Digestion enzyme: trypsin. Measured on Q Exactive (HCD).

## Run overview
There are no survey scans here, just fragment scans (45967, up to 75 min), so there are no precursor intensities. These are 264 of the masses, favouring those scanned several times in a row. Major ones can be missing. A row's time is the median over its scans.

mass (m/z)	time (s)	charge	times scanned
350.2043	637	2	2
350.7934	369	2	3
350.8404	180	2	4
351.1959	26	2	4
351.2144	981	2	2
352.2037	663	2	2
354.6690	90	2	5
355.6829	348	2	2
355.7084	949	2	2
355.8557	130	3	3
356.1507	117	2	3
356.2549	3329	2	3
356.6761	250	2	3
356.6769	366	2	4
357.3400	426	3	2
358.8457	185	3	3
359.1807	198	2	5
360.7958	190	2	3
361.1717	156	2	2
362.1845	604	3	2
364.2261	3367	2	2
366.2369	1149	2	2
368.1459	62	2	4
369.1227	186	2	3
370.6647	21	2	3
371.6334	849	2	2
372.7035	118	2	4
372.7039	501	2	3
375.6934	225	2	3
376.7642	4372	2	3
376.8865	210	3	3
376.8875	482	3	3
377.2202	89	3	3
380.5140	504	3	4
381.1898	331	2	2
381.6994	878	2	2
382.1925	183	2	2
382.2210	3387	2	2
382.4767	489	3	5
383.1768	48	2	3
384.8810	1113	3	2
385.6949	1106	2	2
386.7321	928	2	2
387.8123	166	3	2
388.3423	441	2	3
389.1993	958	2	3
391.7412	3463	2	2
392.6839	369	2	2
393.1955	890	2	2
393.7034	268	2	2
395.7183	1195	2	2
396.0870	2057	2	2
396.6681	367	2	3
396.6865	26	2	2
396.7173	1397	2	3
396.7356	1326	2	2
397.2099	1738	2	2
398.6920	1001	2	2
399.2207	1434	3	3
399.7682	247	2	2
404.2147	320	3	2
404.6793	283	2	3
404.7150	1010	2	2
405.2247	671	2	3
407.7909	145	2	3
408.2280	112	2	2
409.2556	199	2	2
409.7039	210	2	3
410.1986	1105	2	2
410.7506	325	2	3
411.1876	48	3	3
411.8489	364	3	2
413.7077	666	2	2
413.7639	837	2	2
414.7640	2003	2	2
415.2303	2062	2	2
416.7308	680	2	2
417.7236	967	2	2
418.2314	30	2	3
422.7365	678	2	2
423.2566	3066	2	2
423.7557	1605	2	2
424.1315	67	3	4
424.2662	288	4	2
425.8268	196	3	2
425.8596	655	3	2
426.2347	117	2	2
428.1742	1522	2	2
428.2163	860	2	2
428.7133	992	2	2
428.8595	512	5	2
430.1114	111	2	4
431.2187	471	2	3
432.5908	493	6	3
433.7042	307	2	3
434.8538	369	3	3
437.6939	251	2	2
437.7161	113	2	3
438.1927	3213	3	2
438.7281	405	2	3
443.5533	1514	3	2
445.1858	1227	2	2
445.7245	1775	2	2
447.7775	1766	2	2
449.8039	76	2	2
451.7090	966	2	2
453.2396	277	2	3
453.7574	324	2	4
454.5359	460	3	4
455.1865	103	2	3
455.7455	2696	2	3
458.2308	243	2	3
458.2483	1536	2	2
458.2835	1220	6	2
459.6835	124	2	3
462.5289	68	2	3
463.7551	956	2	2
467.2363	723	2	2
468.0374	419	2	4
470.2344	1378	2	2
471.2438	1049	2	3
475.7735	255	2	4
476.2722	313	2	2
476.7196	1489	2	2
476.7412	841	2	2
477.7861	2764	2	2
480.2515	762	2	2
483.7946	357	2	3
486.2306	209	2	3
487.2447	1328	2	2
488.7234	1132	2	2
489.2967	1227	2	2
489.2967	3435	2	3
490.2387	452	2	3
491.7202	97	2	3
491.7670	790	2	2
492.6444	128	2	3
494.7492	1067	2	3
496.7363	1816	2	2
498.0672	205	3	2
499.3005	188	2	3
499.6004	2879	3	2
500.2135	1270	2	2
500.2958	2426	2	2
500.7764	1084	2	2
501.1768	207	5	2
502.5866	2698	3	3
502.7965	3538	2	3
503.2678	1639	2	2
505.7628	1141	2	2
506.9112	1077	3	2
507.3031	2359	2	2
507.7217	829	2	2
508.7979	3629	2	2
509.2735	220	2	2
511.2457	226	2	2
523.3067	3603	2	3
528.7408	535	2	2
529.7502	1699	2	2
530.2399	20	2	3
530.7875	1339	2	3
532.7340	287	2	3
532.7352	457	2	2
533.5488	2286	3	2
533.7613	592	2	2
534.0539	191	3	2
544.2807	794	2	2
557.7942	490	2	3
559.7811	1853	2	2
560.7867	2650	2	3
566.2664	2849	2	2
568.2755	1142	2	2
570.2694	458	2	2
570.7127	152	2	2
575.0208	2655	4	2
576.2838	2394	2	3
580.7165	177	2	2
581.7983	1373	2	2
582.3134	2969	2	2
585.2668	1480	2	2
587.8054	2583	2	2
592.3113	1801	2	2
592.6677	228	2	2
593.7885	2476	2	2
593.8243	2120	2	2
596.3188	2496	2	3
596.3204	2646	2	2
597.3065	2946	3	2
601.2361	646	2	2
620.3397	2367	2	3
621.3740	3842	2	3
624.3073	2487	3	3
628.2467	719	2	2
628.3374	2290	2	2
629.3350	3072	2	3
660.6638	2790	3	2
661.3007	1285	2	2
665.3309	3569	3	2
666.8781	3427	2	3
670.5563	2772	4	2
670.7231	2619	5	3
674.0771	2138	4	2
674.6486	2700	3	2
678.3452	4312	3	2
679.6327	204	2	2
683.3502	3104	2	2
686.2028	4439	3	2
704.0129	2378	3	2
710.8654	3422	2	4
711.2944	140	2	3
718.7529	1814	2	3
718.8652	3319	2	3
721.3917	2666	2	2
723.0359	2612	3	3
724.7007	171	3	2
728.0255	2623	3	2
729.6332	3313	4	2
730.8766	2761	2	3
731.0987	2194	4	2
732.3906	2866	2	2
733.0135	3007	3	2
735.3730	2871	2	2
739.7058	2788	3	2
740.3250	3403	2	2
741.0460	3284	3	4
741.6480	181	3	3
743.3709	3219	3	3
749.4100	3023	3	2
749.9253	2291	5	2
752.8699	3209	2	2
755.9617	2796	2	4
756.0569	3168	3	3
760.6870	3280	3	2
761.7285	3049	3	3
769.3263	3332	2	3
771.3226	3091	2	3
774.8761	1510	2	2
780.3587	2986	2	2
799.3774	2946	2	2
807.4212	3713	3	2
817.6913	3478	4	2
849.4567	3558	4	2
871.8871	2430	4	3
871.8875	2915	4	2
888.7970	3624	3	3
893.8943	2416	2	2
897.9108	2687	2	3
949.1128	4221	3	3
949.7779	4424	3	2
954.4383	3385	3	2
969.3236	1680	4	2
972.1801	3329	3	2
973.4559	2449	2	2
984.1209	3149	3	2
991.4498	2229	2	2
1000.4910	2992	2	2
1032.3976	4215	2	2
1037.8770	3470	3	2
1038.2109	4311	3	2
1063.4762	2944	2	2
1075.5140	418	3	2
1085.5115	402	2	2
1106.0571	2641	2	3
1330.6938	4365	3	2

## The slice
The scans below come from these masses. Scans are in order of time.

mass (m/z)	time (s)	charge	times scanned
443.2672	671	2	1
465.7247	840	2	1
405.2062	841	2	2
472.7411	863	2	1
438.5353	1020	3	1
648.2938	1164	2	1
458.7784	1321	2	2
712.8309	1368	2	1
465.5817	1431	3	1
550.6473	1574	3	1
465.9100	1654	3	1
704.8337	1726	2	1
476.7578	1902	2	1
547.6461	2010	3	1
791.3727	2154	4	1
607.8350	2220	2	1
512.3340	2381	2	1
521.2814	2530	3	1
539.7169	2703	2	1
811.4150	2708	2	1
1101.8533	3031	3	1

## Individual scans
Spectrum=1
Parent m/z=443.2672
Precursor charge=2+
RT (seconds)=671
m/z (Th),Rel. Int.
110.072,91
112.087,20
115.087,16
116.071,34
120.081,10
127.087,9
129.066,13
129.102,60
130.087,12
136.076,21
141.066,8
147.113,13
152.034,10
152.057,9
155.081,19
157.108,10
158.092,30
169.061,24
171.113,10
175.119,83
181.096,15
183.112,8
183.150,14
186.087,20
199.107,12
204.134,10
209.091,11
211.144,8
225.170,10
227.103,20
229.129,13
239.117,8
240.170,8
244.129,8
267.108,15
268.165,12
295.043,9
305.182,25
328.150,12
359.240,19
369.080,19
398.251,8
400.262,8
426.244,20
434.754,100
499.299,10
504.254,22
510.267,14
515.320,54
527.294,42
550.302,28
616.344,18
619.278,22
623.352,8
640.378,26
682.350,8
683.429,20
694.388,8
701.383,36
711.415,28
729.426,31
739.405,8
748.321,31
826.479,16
Top candidate: RLQELAR, secure
Labelled peaks: 112.087 = imm(R-NH3); 157.108 = y1-H2O; 158.092 = y1-NH3; 175.119 = y1; 229.129 = y2-NH3; 359.240 = y3; 398.251 = b3; 434.754 = prec-NH3++; 499.299 = a4; 510.267 = b4-NH3; 527.294 = b4; 616.344 = y5; 623.352 = b5-NH3; 640.378 = b5; 694.388 = b6-NH3; 711.415 = b6; 729.426 = y6

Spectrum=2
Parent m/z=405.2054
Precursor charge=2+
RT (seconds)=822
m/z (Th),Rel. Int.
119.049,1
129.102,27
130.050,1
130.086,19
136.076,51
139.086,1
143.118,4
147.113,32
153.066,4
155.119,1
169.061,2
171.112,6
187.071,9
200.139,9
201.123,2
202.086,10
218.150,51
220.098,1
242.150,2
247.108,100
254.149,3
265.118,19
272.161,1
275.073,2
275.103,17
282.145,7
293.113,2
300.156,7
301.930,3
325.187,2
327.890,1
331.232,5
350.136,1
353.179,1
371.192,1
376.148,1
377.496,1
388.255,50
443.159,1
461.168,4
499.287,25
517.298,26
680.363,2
Top candidate: EYEGLAK, secure
Labelled peaks: 129.102 = y1-H2O; 130.086 = y1-NH3; 136.076 = imm(Y); 143.118 = GL-CO internal; 147.113 = y1; 169.061 = EG-H2O internal; 171.112 = GL internal; 187.071 = EG internal; 200.139 = y2-H2O; 201.123 = y2-NH3; 218.150 = y2; 242.150 = GLA internal; 265.118 = a2; 275.103 = b2-H2O; 282.145 = EGL-H2O internal; 293.113 = b2; 300.156 = EGL internal; 331.232 = y3; 350.136 = YEG internal; 371.192 = EGLA internal; 388.255 = y4; 461.168 = b4-H2O; 499.287 = y5-H2O; 517.298 = y5; 680.363 = y6

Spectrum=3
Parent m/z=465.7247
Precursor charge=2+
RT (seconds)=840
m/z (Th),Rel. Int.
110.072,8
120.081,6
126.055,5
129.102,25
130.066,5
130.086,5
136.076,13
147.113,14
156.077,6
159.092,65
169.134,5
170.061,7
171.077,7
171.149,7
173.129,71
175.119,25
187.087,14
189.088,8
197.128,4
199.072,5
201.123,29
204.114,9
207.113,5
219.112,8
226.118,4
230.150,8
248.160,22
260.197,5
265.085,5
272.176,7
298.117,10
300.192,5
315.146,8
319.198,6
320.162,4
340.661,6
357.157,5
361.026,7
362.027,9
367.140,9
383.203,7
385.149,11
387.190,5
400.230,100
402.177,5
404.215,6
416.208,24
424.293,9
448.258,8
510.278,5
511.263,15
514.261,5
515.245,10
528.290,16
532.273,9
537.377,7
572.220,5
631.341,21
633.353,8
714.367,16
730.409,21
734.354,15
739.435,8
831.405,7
Top candidate: ESWQPQR, secure
Labelled peaks: 159.092 = imm(W); 175.119 = y1; 189.088 = a2; 199.072 = b2-H2O; 383.203 = y3-NH3; 385.149 = b3-H2O; 400.230 = y3; 402.177 = SWQ internal; 510.278 = y4-H2O; 511.263 = y4-NH3; 528.290 = y4; 714.367 = y5

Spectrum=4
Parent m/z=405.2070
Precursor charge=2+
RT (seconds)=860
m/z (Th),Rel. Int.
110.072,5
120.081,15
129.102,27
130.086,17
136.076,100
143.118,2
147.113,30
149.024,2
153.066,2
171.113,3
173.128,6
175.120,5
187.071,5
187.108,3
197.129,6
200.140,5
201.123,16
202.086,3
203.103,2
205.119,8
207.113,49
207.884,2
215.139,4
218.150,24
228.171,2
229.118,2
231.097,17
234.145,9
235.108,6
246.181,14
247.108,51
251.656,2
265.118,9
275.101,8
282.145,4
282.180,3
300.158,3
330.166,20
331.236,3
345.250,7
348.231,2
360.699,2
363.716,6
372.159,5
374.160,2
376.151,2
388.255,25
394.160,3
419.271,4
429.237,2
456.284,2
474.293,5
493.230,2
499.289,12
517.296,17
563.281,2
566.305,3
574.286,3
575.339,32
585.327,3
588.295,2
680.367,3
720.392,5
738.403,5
The same precursor as scan 2. Recurring here: that scan's y1, y2, y3, y4, y5 and y6.
Top candidate: EYEGLAK, secure
Labelled peaks: 129.102 = y1-H2O; 130.086 = y1-NH3; 136.076 = imm(Y); 143.118 = GL-CO internal; 147.113 = y1; 171.113 = GL internal; 187.071 = EG internal; 200.140 = y2-H2O; 201.123 = y2-NH3; 218.150 = y2; 265.118 = a2; 275.101 = b2-H2O; 282.145 = EGL-H2O internal; 300.158 = EGL internal; 331.236 = y3; 388.255 = y4; 394.160 = a3; 499.289 = y5-H2O; 517.296 = y5; 680.367 = y6

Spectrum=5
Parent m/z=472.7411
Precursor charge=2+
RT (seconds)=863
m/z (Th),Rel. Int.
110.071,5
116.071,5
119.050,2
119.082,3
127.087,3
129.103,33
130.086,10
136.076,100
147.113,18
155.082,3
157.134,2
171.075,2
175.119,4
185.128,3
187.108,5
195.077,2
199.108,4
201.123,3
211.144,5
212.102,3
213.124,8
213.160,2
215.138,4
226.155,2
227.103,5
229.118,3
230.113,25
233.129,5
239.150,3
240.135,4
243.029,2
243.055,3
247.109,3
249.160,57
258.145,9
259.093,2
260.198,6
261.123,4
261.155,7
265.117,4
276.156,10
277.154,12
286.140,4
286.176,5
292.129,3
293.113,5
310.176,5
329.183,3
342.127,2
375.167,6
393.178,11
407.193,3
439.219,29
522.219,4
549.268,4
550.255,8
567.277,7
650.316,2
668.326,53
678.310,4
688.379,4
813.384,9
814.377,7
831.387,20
Top candidate: LYTQYEK, secure
Labelled peaks: 129.103 = y1-H2O; 130.086 = y1-NH3; 136.076 = imm(Y); 147.113 = y1; 212.102 = TQ-H2O internal; 230.113 = TQ internal; 247.109 = YT-H2O internal; 249.160 = a2; 258.145 = y2-H2O; 265.117 = YT internal; 276.156 = y2; 277.154 = b2; 292.129 = QY internal; 293.113 = YE internal; 375.167 = YTQ-H2O internal; 393.178 = YTQ internal; 407.193 = y6-H2O++; 439.219 = y3; 522.219 = TQYE internal; 549.268 = y4-H2O; 550.255 = y4-NH3; 567.277 = y4; 650.316 = y5-H2O; 668.326 = y5; 813.384 = y6-H2O; 831.387 = y6

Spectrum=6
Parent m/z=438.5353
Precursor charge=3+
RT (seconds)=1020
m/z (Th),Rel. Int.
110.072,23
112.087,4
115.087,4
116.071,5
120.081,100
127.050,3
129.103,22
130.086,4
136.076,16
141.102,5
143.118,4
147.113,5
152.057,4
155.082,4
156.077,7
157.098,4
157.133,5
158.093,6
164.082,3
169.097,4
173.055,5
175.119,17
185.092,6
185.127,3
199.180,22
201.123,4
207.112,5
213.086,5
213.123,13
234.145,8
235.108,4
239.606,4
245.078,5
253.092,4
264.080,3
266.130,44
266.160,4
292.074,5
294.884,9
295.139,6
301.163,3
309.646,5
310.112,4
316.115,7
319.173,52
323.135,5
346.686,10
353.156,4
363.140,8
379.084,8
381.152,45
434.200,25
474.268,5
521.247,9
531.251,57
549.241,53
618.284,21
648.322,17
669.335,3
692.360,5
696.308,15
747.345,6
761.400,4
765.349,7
Top candidate: HN[+0.9840]GAPAFSPDGSR, secure
Labelled peaks: 110.072 = imm(H); 112.087 = imm(R-NH3); 120.081 = imm(F); 127.050 = b2++; 141.102 = AP-CO internal; 157.098 = SP-CO internal; 158.093 = y1-NH3; 169.097 = AP internal; 173.055 = N[+0.9840]G internal; 175.119 = y1; 185.092 = SP internal; 207.112 = FS-CO internal; 213.086 = PD internal; 235.108 = FS internal; 239.606 = b5++; 253.092 = b2; 266.130 = y5++; 301.163 = y3-H2O; 309.646 = y6++; 310.112 = b3; 319.173 = y3; 353.156 = a4; 363.140 = b4-H2O; 381.152 = b4; 434.200 = y4; 521.247 = a6; 531.251 = y5; 549.241 = b6; 618.284 = y6; 696.308 = b7; 747.345 = y7-H2O; 765.349 = y7

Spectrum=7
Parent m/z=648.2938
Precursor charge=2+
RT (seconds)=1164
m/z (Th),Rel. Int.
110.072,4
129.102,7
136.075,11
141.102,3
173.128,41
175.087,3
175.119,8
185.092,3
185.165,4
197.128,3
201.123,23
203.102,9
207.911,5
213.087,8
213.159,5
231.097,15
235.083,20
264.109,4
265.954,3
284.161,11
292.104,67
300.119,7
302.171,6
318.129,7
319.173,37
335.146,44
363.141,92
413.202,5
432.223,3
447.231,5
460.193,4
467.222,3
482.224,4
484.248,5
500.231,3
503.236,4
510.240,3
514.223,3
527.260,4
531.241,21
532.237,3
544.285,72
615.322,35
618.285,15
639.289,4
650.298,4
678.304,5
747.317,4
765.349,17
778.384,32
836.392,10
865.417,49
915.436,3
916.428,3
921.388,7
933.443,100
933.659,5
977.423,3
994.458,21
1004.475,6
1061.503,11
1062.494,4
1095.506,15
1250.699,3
Against scan 6, this peptide measures about 18.01 Da lighter. Shared peaks include that scan's y1, y3, y6 and y7. Shifted by that mass: scan 6's b2 to 235.083, b3 to 292.104, b4 to 363.141, b7 to 678.304.
Top candidate: HN[-17.0265]GAPAFSPDGSR, favoured
Labelled peaks: 110.072 = imm(H); 175.119 = y1; 185.092 = SP internal; 213.087 = PD internal; 235.083 = b2; 264.109 = a3; 292.104 = b3; 300.119 = SPD internal; 319.173 = y3; 335.146 = a4; 363.141 = b4; 460.193 = b5; 467.222 = y9++; 514.223 = y5-NH3; 618.285 = y6; 639.289 = prec-H2O++; 678.304 = b7; 747.317 = b8-H2O; 765.349 = y7; 836.392 = y8; 915.436 = y9-H2O; 916.428 = y9-NH3; 933.443 = y9; 977.423 = b10; 1004.475 = y10; 1061.503 = y11

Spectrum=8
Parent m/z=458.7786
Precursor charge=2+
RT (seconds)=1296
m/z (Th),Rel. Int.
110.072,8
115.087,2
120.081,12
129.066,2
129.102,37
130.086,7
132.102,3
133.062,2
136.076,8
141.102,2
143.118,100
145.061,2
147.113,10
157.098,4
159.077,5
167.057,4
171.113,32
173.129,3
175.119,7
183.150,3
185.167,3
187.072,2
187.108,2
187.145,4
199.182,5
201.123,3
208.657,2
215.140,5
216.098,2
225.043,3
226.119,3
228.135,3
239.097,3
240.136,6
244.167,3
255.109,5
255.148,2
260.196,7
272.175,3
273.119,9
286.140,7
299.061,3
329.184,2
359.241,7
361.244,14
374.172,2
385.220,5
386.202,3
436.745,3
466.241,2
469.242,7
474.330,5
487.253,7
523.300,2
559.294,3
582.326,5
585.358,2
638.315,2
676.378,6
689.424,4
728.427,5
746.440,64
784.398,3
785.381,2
Top candidate: AVGSQITLK, secure
Labelled peaks: 129.102 = y1-H2O; 130.086 = y1-NH3; 143.118 = a2; 145.061 = GS internal; 147.113 = y1; 157.098 = VG internal; 171.113 = b2; 187.145 = IT-CO internal; 215.140 = IT internal; 216.098 = SQ internal; 228.135 = b3; 255.109 = GSQ-H2O internal; 260.196 = y2; 273.119 = GSQ internal; 329.184 = SQI internal; 361.244 = y3; 386.202 = GSQI internal; 474.330 = y4; 585.358 = y5-NH3; 689.424 = y6; 728.427 = y7-H2O; 746.440 = y7

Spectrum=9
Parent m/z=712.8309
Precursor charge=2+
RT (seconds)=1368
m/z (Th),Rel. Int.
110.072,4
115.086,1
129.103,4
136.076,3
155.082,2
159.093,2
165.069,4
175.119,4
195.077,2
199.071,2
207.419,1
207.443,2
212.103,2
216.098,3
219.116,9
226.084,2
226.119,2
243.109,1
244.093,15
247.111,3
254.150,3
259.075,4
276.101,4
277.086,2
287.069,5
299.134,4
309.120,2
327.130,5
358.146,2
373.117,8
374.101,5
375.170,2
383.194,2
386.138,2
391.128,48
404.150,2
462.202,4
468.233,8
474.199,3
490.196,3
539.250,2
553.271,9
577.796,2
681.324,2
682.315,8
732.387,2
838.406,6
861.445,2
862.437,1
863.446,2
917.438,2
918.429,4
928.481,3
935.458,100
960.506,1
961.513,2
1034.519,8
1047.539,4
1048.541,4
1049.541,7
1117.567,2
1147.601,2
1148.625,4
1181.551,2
Top candidate: NEM[+15.9949]VPGVEGGYTR, secure
Labelled peaks: 136.076 = imm(Y); 155.082 = PG internal; 175.119 = y1; 216.098 = a2; 219.116 = M[+15.9949]V-CO internal; 226.084 = b2-H2O; 244.093 = b2; 247.111 = M[+15.9949]V internal; 254.150 = VPG internal; 259.075 = EM[+15.9949]-H2O internal; 277.086 = EM[+15.9949] internal; 327.130 = b3-CH4SO; 373.117 = b3-H2O; 374.101 = b3-NH3; 383.194 = PGVE internal; 391.128 = b3; 468.233 = y9++; 490.196 = b4; 553.271 = y5; 682.315 = y6; 838.406 = y8; 917.438 = y9-H2O; 918.429 = y9-NH3; 935.458 = y9; 1034.519 = y10; 1117.567 = y11-CH4SO; 1181.551 = y11
Likely interfering peptide: M[+15.9949]QVSVETTQGLGR, 2+, precursor 711.36. Ions: 276.101 = b2; 375.170 = b3; 462.202 = b4; 861.445 = y8; 960.506 = y9; 1047.539 = y10

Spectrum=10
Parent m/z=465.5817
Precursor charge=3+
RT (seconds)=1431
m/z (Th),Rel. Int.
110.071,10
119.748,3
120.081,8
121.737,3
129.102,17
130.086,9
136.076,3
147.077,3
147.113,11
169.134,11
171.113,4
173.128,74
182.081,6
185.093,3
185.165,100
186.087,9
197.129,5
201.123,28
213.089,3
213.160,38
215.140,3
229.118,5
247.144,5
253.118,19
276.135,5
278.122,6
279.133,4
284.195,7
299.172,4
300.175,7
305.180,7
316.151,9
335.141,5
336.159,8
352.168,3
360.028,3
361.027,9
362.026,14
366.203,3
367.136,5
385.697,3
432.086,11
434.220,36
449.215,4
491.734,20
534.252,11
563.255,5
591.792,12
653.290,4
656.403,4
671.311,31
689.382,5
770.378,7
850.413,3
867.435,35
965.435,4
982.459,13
Top candidate: VISIDPVHNDSAK, secure
Labelled peaks: 110.071 = imm(H); 129.102 = y1-H2O; 130.086 = y1-NH3; 147.113 = y1; 169.134 = PV-CO internal; 185.093 = DP-CO internal; 185.165 = a2; 197.129 = PV internal; 201.123 = y2-NH3; 213.089 = DP internal; 213.160 = b2; 229.118 = ID internal; 305.180 = y3; 316.151 = SID internal; 336.159 = y6++; 367.136 = HND internal; 385.697 = y7++; 434.220 = y8++; 449.215 = DPVH internal; 491.734 = y9++; 534.252 = y5; 563.255 = PVHND internal; 591.792 = y11++; 671.311 = y6; 770.378 = y7; 850.413 = y8-NH3; 867.435 = y8; 965.435 = y9-NH3; 982.459 = y9

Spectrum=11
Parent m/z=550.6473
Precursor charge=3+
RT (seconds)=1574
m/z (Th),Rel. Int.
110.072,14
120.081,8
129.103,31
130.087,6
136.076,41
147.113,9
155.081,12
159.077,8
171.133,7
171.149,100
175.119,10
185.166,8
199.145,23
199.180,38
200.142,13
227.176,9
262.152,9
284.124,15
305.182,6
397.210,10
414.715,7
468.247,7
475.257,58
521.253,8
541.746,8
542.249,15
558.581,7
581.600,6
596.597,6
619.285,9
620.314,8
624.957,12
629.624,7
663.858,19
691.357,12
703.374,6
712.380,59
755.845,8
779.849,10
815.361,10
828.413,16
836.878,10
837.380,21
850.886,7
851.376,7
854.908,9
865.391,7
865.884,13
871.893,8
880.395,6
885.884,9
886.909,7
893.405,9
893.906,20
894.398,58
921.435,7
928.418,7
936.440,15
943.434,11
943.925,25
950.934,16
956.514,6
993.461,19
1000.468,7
Top candidate: ILPGELAKHAVSEGTK, secure
Labelled peaks: 110.072 = imm(H); 129.103 = y1-H2O; 130.087 = y1-NH3; 147.113 = y1; 199.180 = a2; 227.176 = b2; 284.124 = PGE internal; 305.182 = y3; 397.210 = LPGE internal; 414.715 = y8++; 468.247 = PGELA internal; 475.257 = y14+++; 521.253 = y5; 620.314 = y6; 663.858 = y13++; 691.357 = y7; 703.374 = y14-H2O++; 712.380 = y14++; 828.413 = y8; 956.514 = y9

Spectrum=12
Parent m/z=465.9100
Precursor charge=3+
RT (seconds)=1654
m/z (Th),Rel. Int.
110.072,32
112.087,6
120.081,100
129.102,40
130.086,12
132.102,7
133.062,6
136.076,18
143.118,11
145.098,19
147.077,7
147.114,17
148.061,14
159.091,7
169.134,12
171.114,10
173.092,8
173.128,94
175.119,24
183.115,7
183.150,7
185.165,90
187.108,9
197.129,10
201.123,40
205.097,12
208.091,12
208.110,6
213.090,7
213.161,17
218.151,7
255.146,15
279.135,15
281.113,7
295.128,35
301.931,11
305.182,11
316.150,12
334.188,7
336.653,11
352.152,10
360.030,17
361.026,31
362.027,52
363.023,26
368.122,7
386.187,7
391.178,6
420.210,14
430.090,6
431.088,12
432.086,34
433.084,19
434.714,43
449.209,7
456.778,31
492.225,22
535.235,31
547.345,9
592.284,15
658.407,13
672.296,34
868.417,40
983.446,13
Compared with scan 10, the neutral mass is about 0.98 Da heavier. Recurring here: scan 10's b2, y1 and y3. Shifted by that mass, divided by the ion's charge: scan 10's y5 to 535.235, y6 to 672.296, y6++ to 336.653, y7++ to 386.187, y8 to 868.417.
Top candidate: VISIDPVHN[+0.9840]DSAK, secure
Labelled peaks: 110.072 = imm(H); 129.102 = y1-H2O; 130.086 = y1-NH3; 147.114 = y1; 185.165 = a2; 201.123 = y2-NH3; 213.161 = b2; 218.151 = y2; 305.182 = y3; 316.150 = SID internal; 334.188 = PVH internal; 336.653 = y6++; 368.122 = HN[+0.9840]D internal; 386.187 = y7++; 420.210 = y4; 434.714 = y8++; 492.225 = y9++; 535.235 = y5; 592.284 = y11++; 672.296 = y6; 868.417 = y8; 983.446 = y9

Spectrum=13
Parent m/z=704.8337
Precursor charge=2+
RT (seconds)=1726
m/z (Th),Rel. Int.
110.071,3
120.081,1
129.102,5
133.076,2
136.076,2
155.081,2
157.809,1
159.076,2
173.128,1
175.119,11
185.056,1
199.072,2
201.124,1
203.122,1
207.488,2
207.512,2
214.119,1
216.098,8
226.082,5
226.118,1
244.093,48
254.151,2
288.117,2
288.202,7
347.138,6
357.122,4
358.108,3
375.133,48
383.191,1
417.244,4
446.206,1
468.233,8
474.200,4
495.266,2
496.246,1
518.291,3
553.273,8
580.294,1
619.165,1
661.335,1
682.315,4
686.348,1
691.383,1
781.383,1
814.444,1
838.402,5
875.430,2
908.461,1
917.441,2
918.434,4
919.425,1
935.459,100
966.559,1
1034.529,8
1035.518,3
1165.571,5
Against scan 9, this peptide measures about 15.99 Da lighter. The peaks in common include scan 9's b2, y1, y5, y6, y8, y9, y9++ and y10. Moved by the same mass: scan 9's b3 to 375.133, b4 to 474.200, y11 to 1165.571.
Top candidate: NEMVPGVEGGYTR, secure
Labelled peaks: 136.076 = imm(Y); 155.081 = PG internal; 175.119 = y1; 216.098 = a2; 226.082 = b2-H2O; 244.093 = b2; 254.151 = VPG internal; 347.138 = a3; 357.122 = b3-H2O; 358.108 = b3-NH3; 375.133 = b3; 383.191 = PGVE internal; 446.206 = a4; 468.233 = y9++; 474.200 = b4; 496.246 = y4; 553.273 = y5; 682.315 = y6; 781.383 = y7; 838.402 = y8; 917.441 = y9-H2O; 918.434 = y9-NH3; 935.459 = y9; 1034.529 = y10; 1165.571 = y11

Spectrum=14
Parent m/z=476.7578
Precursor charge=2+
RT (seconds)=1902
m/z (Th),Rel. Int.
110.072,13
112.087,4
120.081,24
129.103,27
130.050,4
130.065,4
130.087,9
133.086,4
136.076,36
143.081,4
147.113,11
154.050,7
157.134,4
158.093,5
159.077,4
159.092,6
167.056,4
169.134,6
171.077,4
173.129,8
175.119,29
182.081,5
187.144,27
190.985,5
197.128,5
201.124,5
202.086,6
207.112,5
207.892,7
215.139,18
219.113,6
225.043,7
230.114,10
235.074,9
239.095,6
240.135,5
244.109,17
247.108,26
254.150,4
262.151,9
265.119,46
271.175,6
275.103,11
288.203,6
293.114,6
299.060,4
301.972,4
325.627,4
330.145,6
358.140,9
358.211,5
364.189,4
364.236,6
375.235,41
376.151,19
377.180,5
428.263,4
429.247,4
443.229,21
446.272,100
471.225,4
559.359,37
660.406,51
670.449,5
Top candidate: EYTLASLR, secure
Labelled peaks: 112.087 = imm(R-NH3); 136.076 = imm(Y); 158.093 = y1-NH3; 159.077 = AS internal; 173.129 = SL-CO internal; 175.119 = y1; 187.144 = TL-CO internal; 197.128 = TL-H2O internal; 201.124 = SL internal; 215.139 = TL internal; 265.119 = a2; 271.175 = y2-NH3; 275.103 = b2-H2O; 288.203 = y2; 293.114 = b2; 358.211 = y3-NH3; 375.235 = y3; 376.151 = b3-H2O; 428.263 = y4-H2O; 429.247 = y4-NH3; 446.272 = y4; 559.359 = y5; 660.406 = y6

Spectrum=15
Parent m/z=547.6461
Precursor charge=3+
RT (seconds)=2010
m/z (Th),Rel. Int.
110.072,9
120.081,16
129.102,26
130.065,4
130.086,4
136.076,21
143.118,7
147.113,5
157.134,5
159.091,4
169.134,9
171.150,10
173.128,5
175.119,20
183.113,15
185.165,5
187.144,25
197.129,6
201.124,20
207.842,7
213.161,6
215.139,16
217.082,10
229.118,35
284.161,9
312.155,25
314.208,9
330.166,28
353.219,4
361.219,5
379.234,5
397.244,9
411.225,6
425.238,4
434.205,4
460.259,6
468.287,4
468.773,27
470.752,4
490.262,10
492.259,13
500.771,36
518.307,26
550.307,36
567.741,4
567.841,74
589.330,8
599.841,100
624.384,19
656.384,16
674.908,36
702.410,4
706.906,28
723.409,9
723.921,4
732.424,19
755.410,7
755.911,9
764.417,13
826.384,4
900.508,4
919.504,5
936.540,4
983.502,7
Top candidate: LDTIVVPTNRPM[+15.9949]IR, secure
Labelled peaks: 169.134 = VP-CO internal; 175.119 = y1; 185.165 = IV-CO internal; 187.144 = TI-CO internal; 197.129 = VP internal; 201.124 = a2; 213.161 = IV internal; 215.139 = TI internal; 217.082 = DT internal; 229.118 = b2; 312.155 = b3-H2O; 314.208 = TIV internal; 330.166 = b3; 397.244 = VVPT internal; 425.238 = b4-H2O; 468.773 = y8-CH4SO++; 492.259 = y8-NH3++; 500.771 = y8++; 518.307 = y9-CH4SO++; 550.307 = y9++; 567.841 = y10-CH4SO++; 599.841 = y10++; 624.384 = y11-CH4SO++; 656.384 = y11++; 674.908 = y12-CH4SO++; 706.906 = y12++; 732.424 = y13-CH4SO++; 755.410 = y13-H2O++; 755.911 = y13-NH3++; 764.417 = y13++; 936.540 = y8-CH4SO; 983.502 = y8-NH3

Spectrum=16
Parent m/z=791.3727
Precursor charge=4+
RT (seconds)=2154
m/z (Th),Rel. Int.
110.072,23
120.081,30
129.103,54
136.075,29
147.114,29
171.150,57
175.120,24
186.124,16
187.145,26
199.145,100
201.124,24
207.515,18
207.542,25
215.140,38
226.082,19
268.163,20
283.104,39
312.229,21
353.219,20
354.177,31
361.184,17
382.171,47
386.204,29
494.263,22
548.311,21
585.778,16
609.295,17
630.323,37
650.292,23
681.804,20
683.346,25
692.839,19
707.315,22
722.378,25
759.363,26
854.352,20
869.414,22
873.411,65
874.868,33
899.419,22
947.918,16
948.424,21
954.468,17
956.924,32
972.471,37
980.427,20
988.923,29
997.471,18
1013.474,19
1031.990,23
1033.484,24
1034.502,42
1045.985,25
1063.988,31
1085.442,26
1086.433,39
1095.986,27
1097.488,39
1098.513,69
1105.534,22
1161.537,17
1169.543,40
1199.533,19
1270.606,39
Top candidate: KQEPFENVTLDIEEQHQGSVM[+15.9949]QAM[+15.9949]GER, secure
Labelled peaks: 110.072 = imm(H); 120.081 = imm(F); 175.120 = y1; 361.184 = y3; 386.204 = b3; 630.323 = b5; 681.804 = y12++; 707.315 = y6; 759.363 = b6; 854.352 = y7; 873.411 = b7; 874.868 = y15++; 954.468 = b8-H2O; 956.924 = y17-CH4SO++; 972.471 = b8; 980.427 = y17-NH3++; 988.923 = y17++; 1033.484 = b17++; 1063.988 = y19-CH4SO++; 1095.986 = y19++; 1097.488 = y10; 1105.534 = b19++; 1161.537 = y11-CH4SO

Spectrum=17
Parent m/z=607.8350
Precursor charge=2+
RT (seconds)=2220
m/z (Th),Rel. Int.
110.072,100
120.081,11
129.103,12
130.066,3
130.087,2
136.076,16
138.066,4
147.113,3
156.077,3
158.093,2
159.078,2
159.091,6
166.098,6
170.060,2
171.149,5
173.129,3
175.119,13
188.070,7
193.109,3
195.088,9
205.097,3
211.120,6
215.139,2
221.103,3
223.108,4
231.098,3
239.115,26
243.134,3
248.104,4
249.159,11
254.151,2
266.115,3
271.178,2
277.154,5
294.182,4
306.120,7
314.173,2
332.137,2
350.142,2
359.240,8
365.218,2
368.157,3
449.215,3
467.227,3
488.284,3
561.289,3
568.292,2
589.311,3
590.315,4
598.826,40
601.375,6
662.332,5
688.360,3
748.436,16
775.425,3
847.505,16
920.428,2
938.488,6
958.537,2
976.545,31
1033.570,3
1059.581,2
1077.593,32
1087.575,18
Top candidate: HTEVFLEALR, secure
Labelled peaks: 110.072 = imm(H); 120.081 = imm(F); 158.093 = y1-NH3; 175.119 = y1; 211.120 = a2; 215.139 = LE-CO internal; 221.103 = b2-H2O; 231.098 = TE internal; 239.115 = b2; 243.134 = LE internal; 271.178 = y2-NH3; 314.173 = LEA internal; 350.142 = b3-H2O; 359.240 = y3; 368.157 = b3; 449.215 = b4-H2O; 467.227 = b4; 488.284 = y4; 598.826 = prec-H2O++; 601.375 = y5; 748.436 = y6; 847.505 = y7; 958.537 = y8-H2O; 976.545 = y8; 1059.581 = y9-H2O; 1077.593 = y9

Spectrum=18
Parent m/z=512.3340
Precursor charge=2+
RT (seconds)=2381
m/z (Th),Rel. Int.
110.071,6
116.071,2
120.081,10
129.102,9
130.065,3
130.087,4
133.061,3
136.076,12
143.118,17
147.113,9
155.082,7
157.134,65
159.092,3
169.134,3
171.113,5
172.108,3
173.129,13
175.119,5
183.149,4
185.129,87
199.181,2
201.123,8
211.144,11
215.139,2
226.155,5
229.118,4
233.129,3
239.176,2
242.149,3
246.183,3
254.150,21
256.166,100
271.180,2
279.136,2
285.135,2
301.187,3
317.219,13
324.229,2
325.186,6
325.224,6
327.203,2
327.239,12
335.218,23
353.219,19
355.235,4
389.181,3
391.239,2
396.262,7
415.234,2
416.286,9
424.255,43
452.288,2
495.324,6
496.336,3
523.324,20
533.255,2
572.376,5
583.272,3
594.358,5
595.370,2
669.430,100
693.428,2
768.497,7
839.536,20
Top candidate: ALAVPGVVAVK, secure
Labelled peaks: 129.102 = y1-H2O; 130.087 = y1-NH3; 143.118 = AV-CO internal; 147.113 = y1; 155.082 = PG internal; 157.134 = a2; 171.113 = AV internal; 185.129 = b2; 246.183 = y2; 254.150 = VPG internal; 256.166 = b3; 317.219 = y3; 325.186 = AVPG internal; 327.203 = GVVA internal; 327.239 = a4; 335.218 = y7++; 353.219 = VPGV internal; 355.235 = b4; 416.286 = y4; 424.255 = PGVVA internal; 452.288 = b5; 523.324 = PGVVAV internal; 572.376 = y6; 669.430 = y7; 768.497 = y8; 839.536 = y9

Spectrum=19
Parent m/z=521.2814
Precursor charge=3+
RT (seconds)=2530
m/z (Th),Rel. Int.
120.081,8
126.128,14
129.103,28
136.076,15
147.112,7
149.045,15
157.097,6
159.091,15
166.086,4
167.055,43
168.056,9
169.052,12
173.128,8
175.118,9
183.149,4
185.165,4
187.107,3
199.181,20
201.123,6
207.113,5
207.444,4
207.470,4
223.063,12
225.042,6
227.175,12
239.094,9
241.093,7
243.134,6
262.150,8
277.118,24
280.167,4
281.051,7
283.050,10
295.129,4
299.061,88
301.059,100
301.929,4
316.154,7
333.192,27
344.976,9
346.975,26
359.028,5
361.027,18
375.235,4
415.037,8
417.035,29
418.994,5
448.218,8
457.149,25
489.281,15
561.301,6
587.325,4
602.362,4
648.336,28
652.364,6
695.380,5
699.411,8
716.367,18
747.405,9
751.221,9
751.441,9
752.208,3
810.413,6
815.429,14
Top candidate: KPM[+15.9949]TIEVVSLDWK, secure
Labelled peaks: 129.103 = y1-H2O; 147.112 = y1; 159.091 = imm(W); 316.154 = y5-NH3++; 333.192 = y2; 448.218 = y3; 561.301 = y4; 587.325 = b5; 648.336 = y5; 652.364 = b6-CH4SO; 716.367 = b6; 747.405 = y6; 815.429 = b7

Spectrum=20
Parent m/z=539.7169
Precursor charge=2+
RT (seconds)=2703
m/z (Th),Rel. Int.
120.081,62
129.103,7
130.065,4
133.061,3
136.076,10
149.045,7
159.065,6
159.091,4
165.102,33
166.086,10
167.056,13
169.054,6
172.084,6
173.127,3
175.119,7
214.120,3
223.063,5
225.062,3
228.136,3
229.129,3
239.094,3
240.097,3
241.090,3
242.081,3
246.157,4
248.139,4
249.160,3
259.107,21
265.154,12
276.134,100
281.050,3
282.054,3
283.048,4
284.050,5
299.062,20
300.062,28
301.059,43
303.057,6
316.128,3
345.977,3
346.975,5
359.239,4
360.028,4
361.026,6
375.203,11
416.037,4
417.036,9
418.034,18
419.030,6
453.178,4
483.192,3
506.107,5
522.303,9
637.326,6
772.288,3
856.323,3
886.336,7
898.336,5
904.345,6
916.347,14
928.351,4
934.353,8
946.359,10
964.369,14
Top candidate: no reliable match

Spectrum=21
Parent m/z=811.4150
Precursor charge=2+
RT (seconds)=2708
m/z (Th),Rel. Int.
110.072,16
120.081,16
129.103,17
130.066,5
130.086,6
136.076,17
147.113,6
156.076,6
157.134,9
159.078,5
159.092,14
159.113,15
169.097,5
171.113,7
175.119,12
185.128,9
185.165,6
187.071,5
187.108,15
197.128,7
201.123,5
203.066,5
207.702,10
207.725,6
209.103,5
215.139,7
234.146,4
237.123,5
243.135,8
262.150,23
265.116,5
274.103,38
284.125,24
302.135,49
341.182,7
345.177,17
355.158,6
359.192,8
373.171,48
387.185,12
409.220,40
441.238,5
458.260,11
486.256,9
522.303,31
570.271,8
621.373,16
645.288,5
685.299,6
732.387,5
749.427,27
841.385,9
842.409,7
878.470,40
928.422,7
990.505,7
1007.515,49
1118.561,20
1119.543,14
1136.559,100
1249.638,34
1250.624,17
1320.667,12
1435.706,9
Top candidate: VSDAIEEEQVLFSR, probable
Labelled peaks: 120.081 = imm(F); 157.134 = AI-CO internal; 159.078 = DA-CO internal; 159.113 = a2; 169.097 = b2-H2O; 175.119 = y1; 185.128 = AI internal; 187.071 = DA internal; 187.108 = b2; 203.066 = SD internal; 215.139 = IE-CO internal; 243.135 = IE internal; 262.150 = y2; 274.103 = SDA internal; 284.125 = b3-H2O; 302.135 = b3; 345.177 = a4; 355.158 = b4-H2O; 373.171 = b4; 387.185 = SDAI internal; 409.220 = y3; 458.260 = a5; 486.256 = b5; 522.303 = y4; 621.373 = y5; 749.427 = y6; 878.470 = y7; 1007.515 = y8; 1119.543 = y9-NH3; 1136.559 = y9; 1249.638 = y10; 1320.667 = y11; 1435.706 = y12

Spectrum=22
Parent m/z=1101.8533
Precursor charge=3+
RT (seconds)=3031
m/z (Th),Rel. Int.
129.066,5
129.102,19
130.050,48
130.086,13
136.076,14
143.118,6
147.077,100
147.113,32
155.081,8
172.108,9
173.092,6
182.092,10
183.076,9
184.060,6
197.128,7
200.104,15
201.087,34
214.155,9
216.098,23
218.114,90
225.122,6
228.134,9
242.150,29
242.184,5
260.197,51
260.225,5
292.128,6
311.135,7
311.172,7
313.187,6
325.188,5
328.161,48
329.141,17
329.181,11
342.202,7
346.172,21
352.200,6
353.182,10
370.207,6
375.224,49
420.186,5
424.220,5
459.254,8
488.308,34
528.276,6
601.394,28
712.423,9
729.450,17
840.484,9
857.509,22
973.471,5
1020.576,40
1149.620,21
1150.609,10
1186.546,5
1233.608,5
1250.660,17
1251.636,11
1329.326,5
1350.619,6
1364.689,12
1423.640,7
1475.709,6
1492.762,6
Top candidate: no confident match

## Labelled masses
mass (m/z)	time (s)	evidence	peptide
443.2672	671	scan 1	RLQELAR
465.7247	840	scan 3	ESWQPQR
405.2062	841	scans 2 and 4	EYEGLAK
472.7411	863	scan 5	LYTQYEK
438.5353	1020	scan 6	HN[+0.9840]GAPAFSPDGSR
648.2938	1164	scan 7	HN[-17.0265]GAPAFSPDGSR (uncertain)
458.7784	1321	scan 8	AVGSQITLK
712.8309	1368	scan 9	NEM[+15.9949]VPGVEGGYTR
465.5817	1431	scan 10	VISIDPVHNDSAK
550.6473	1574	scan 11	ILPGELAKHAVSEGTK
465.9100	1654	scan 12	VISIDPVHN[+0.9840]DSAK
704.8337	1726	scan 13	NEMVPGVEGGYTR
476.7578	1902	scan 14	EYTLASLR
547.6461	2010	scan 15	LDTIVVPTNRPM[+15.9949]IR
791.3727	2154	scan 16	KQEPFENVTLDIEEQHQGSVM[+15.9949]QAM[+15.9949]GER
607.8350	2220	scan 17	HTEVFLEALR
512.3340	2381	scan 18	ALAVPGVVAVK
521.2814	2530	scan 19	KPM[+15.9949]TIEVVSLDWK
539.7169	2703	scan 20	no label
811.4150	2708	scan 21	VSDAIEEEQVLFSR
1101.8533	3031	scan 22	no label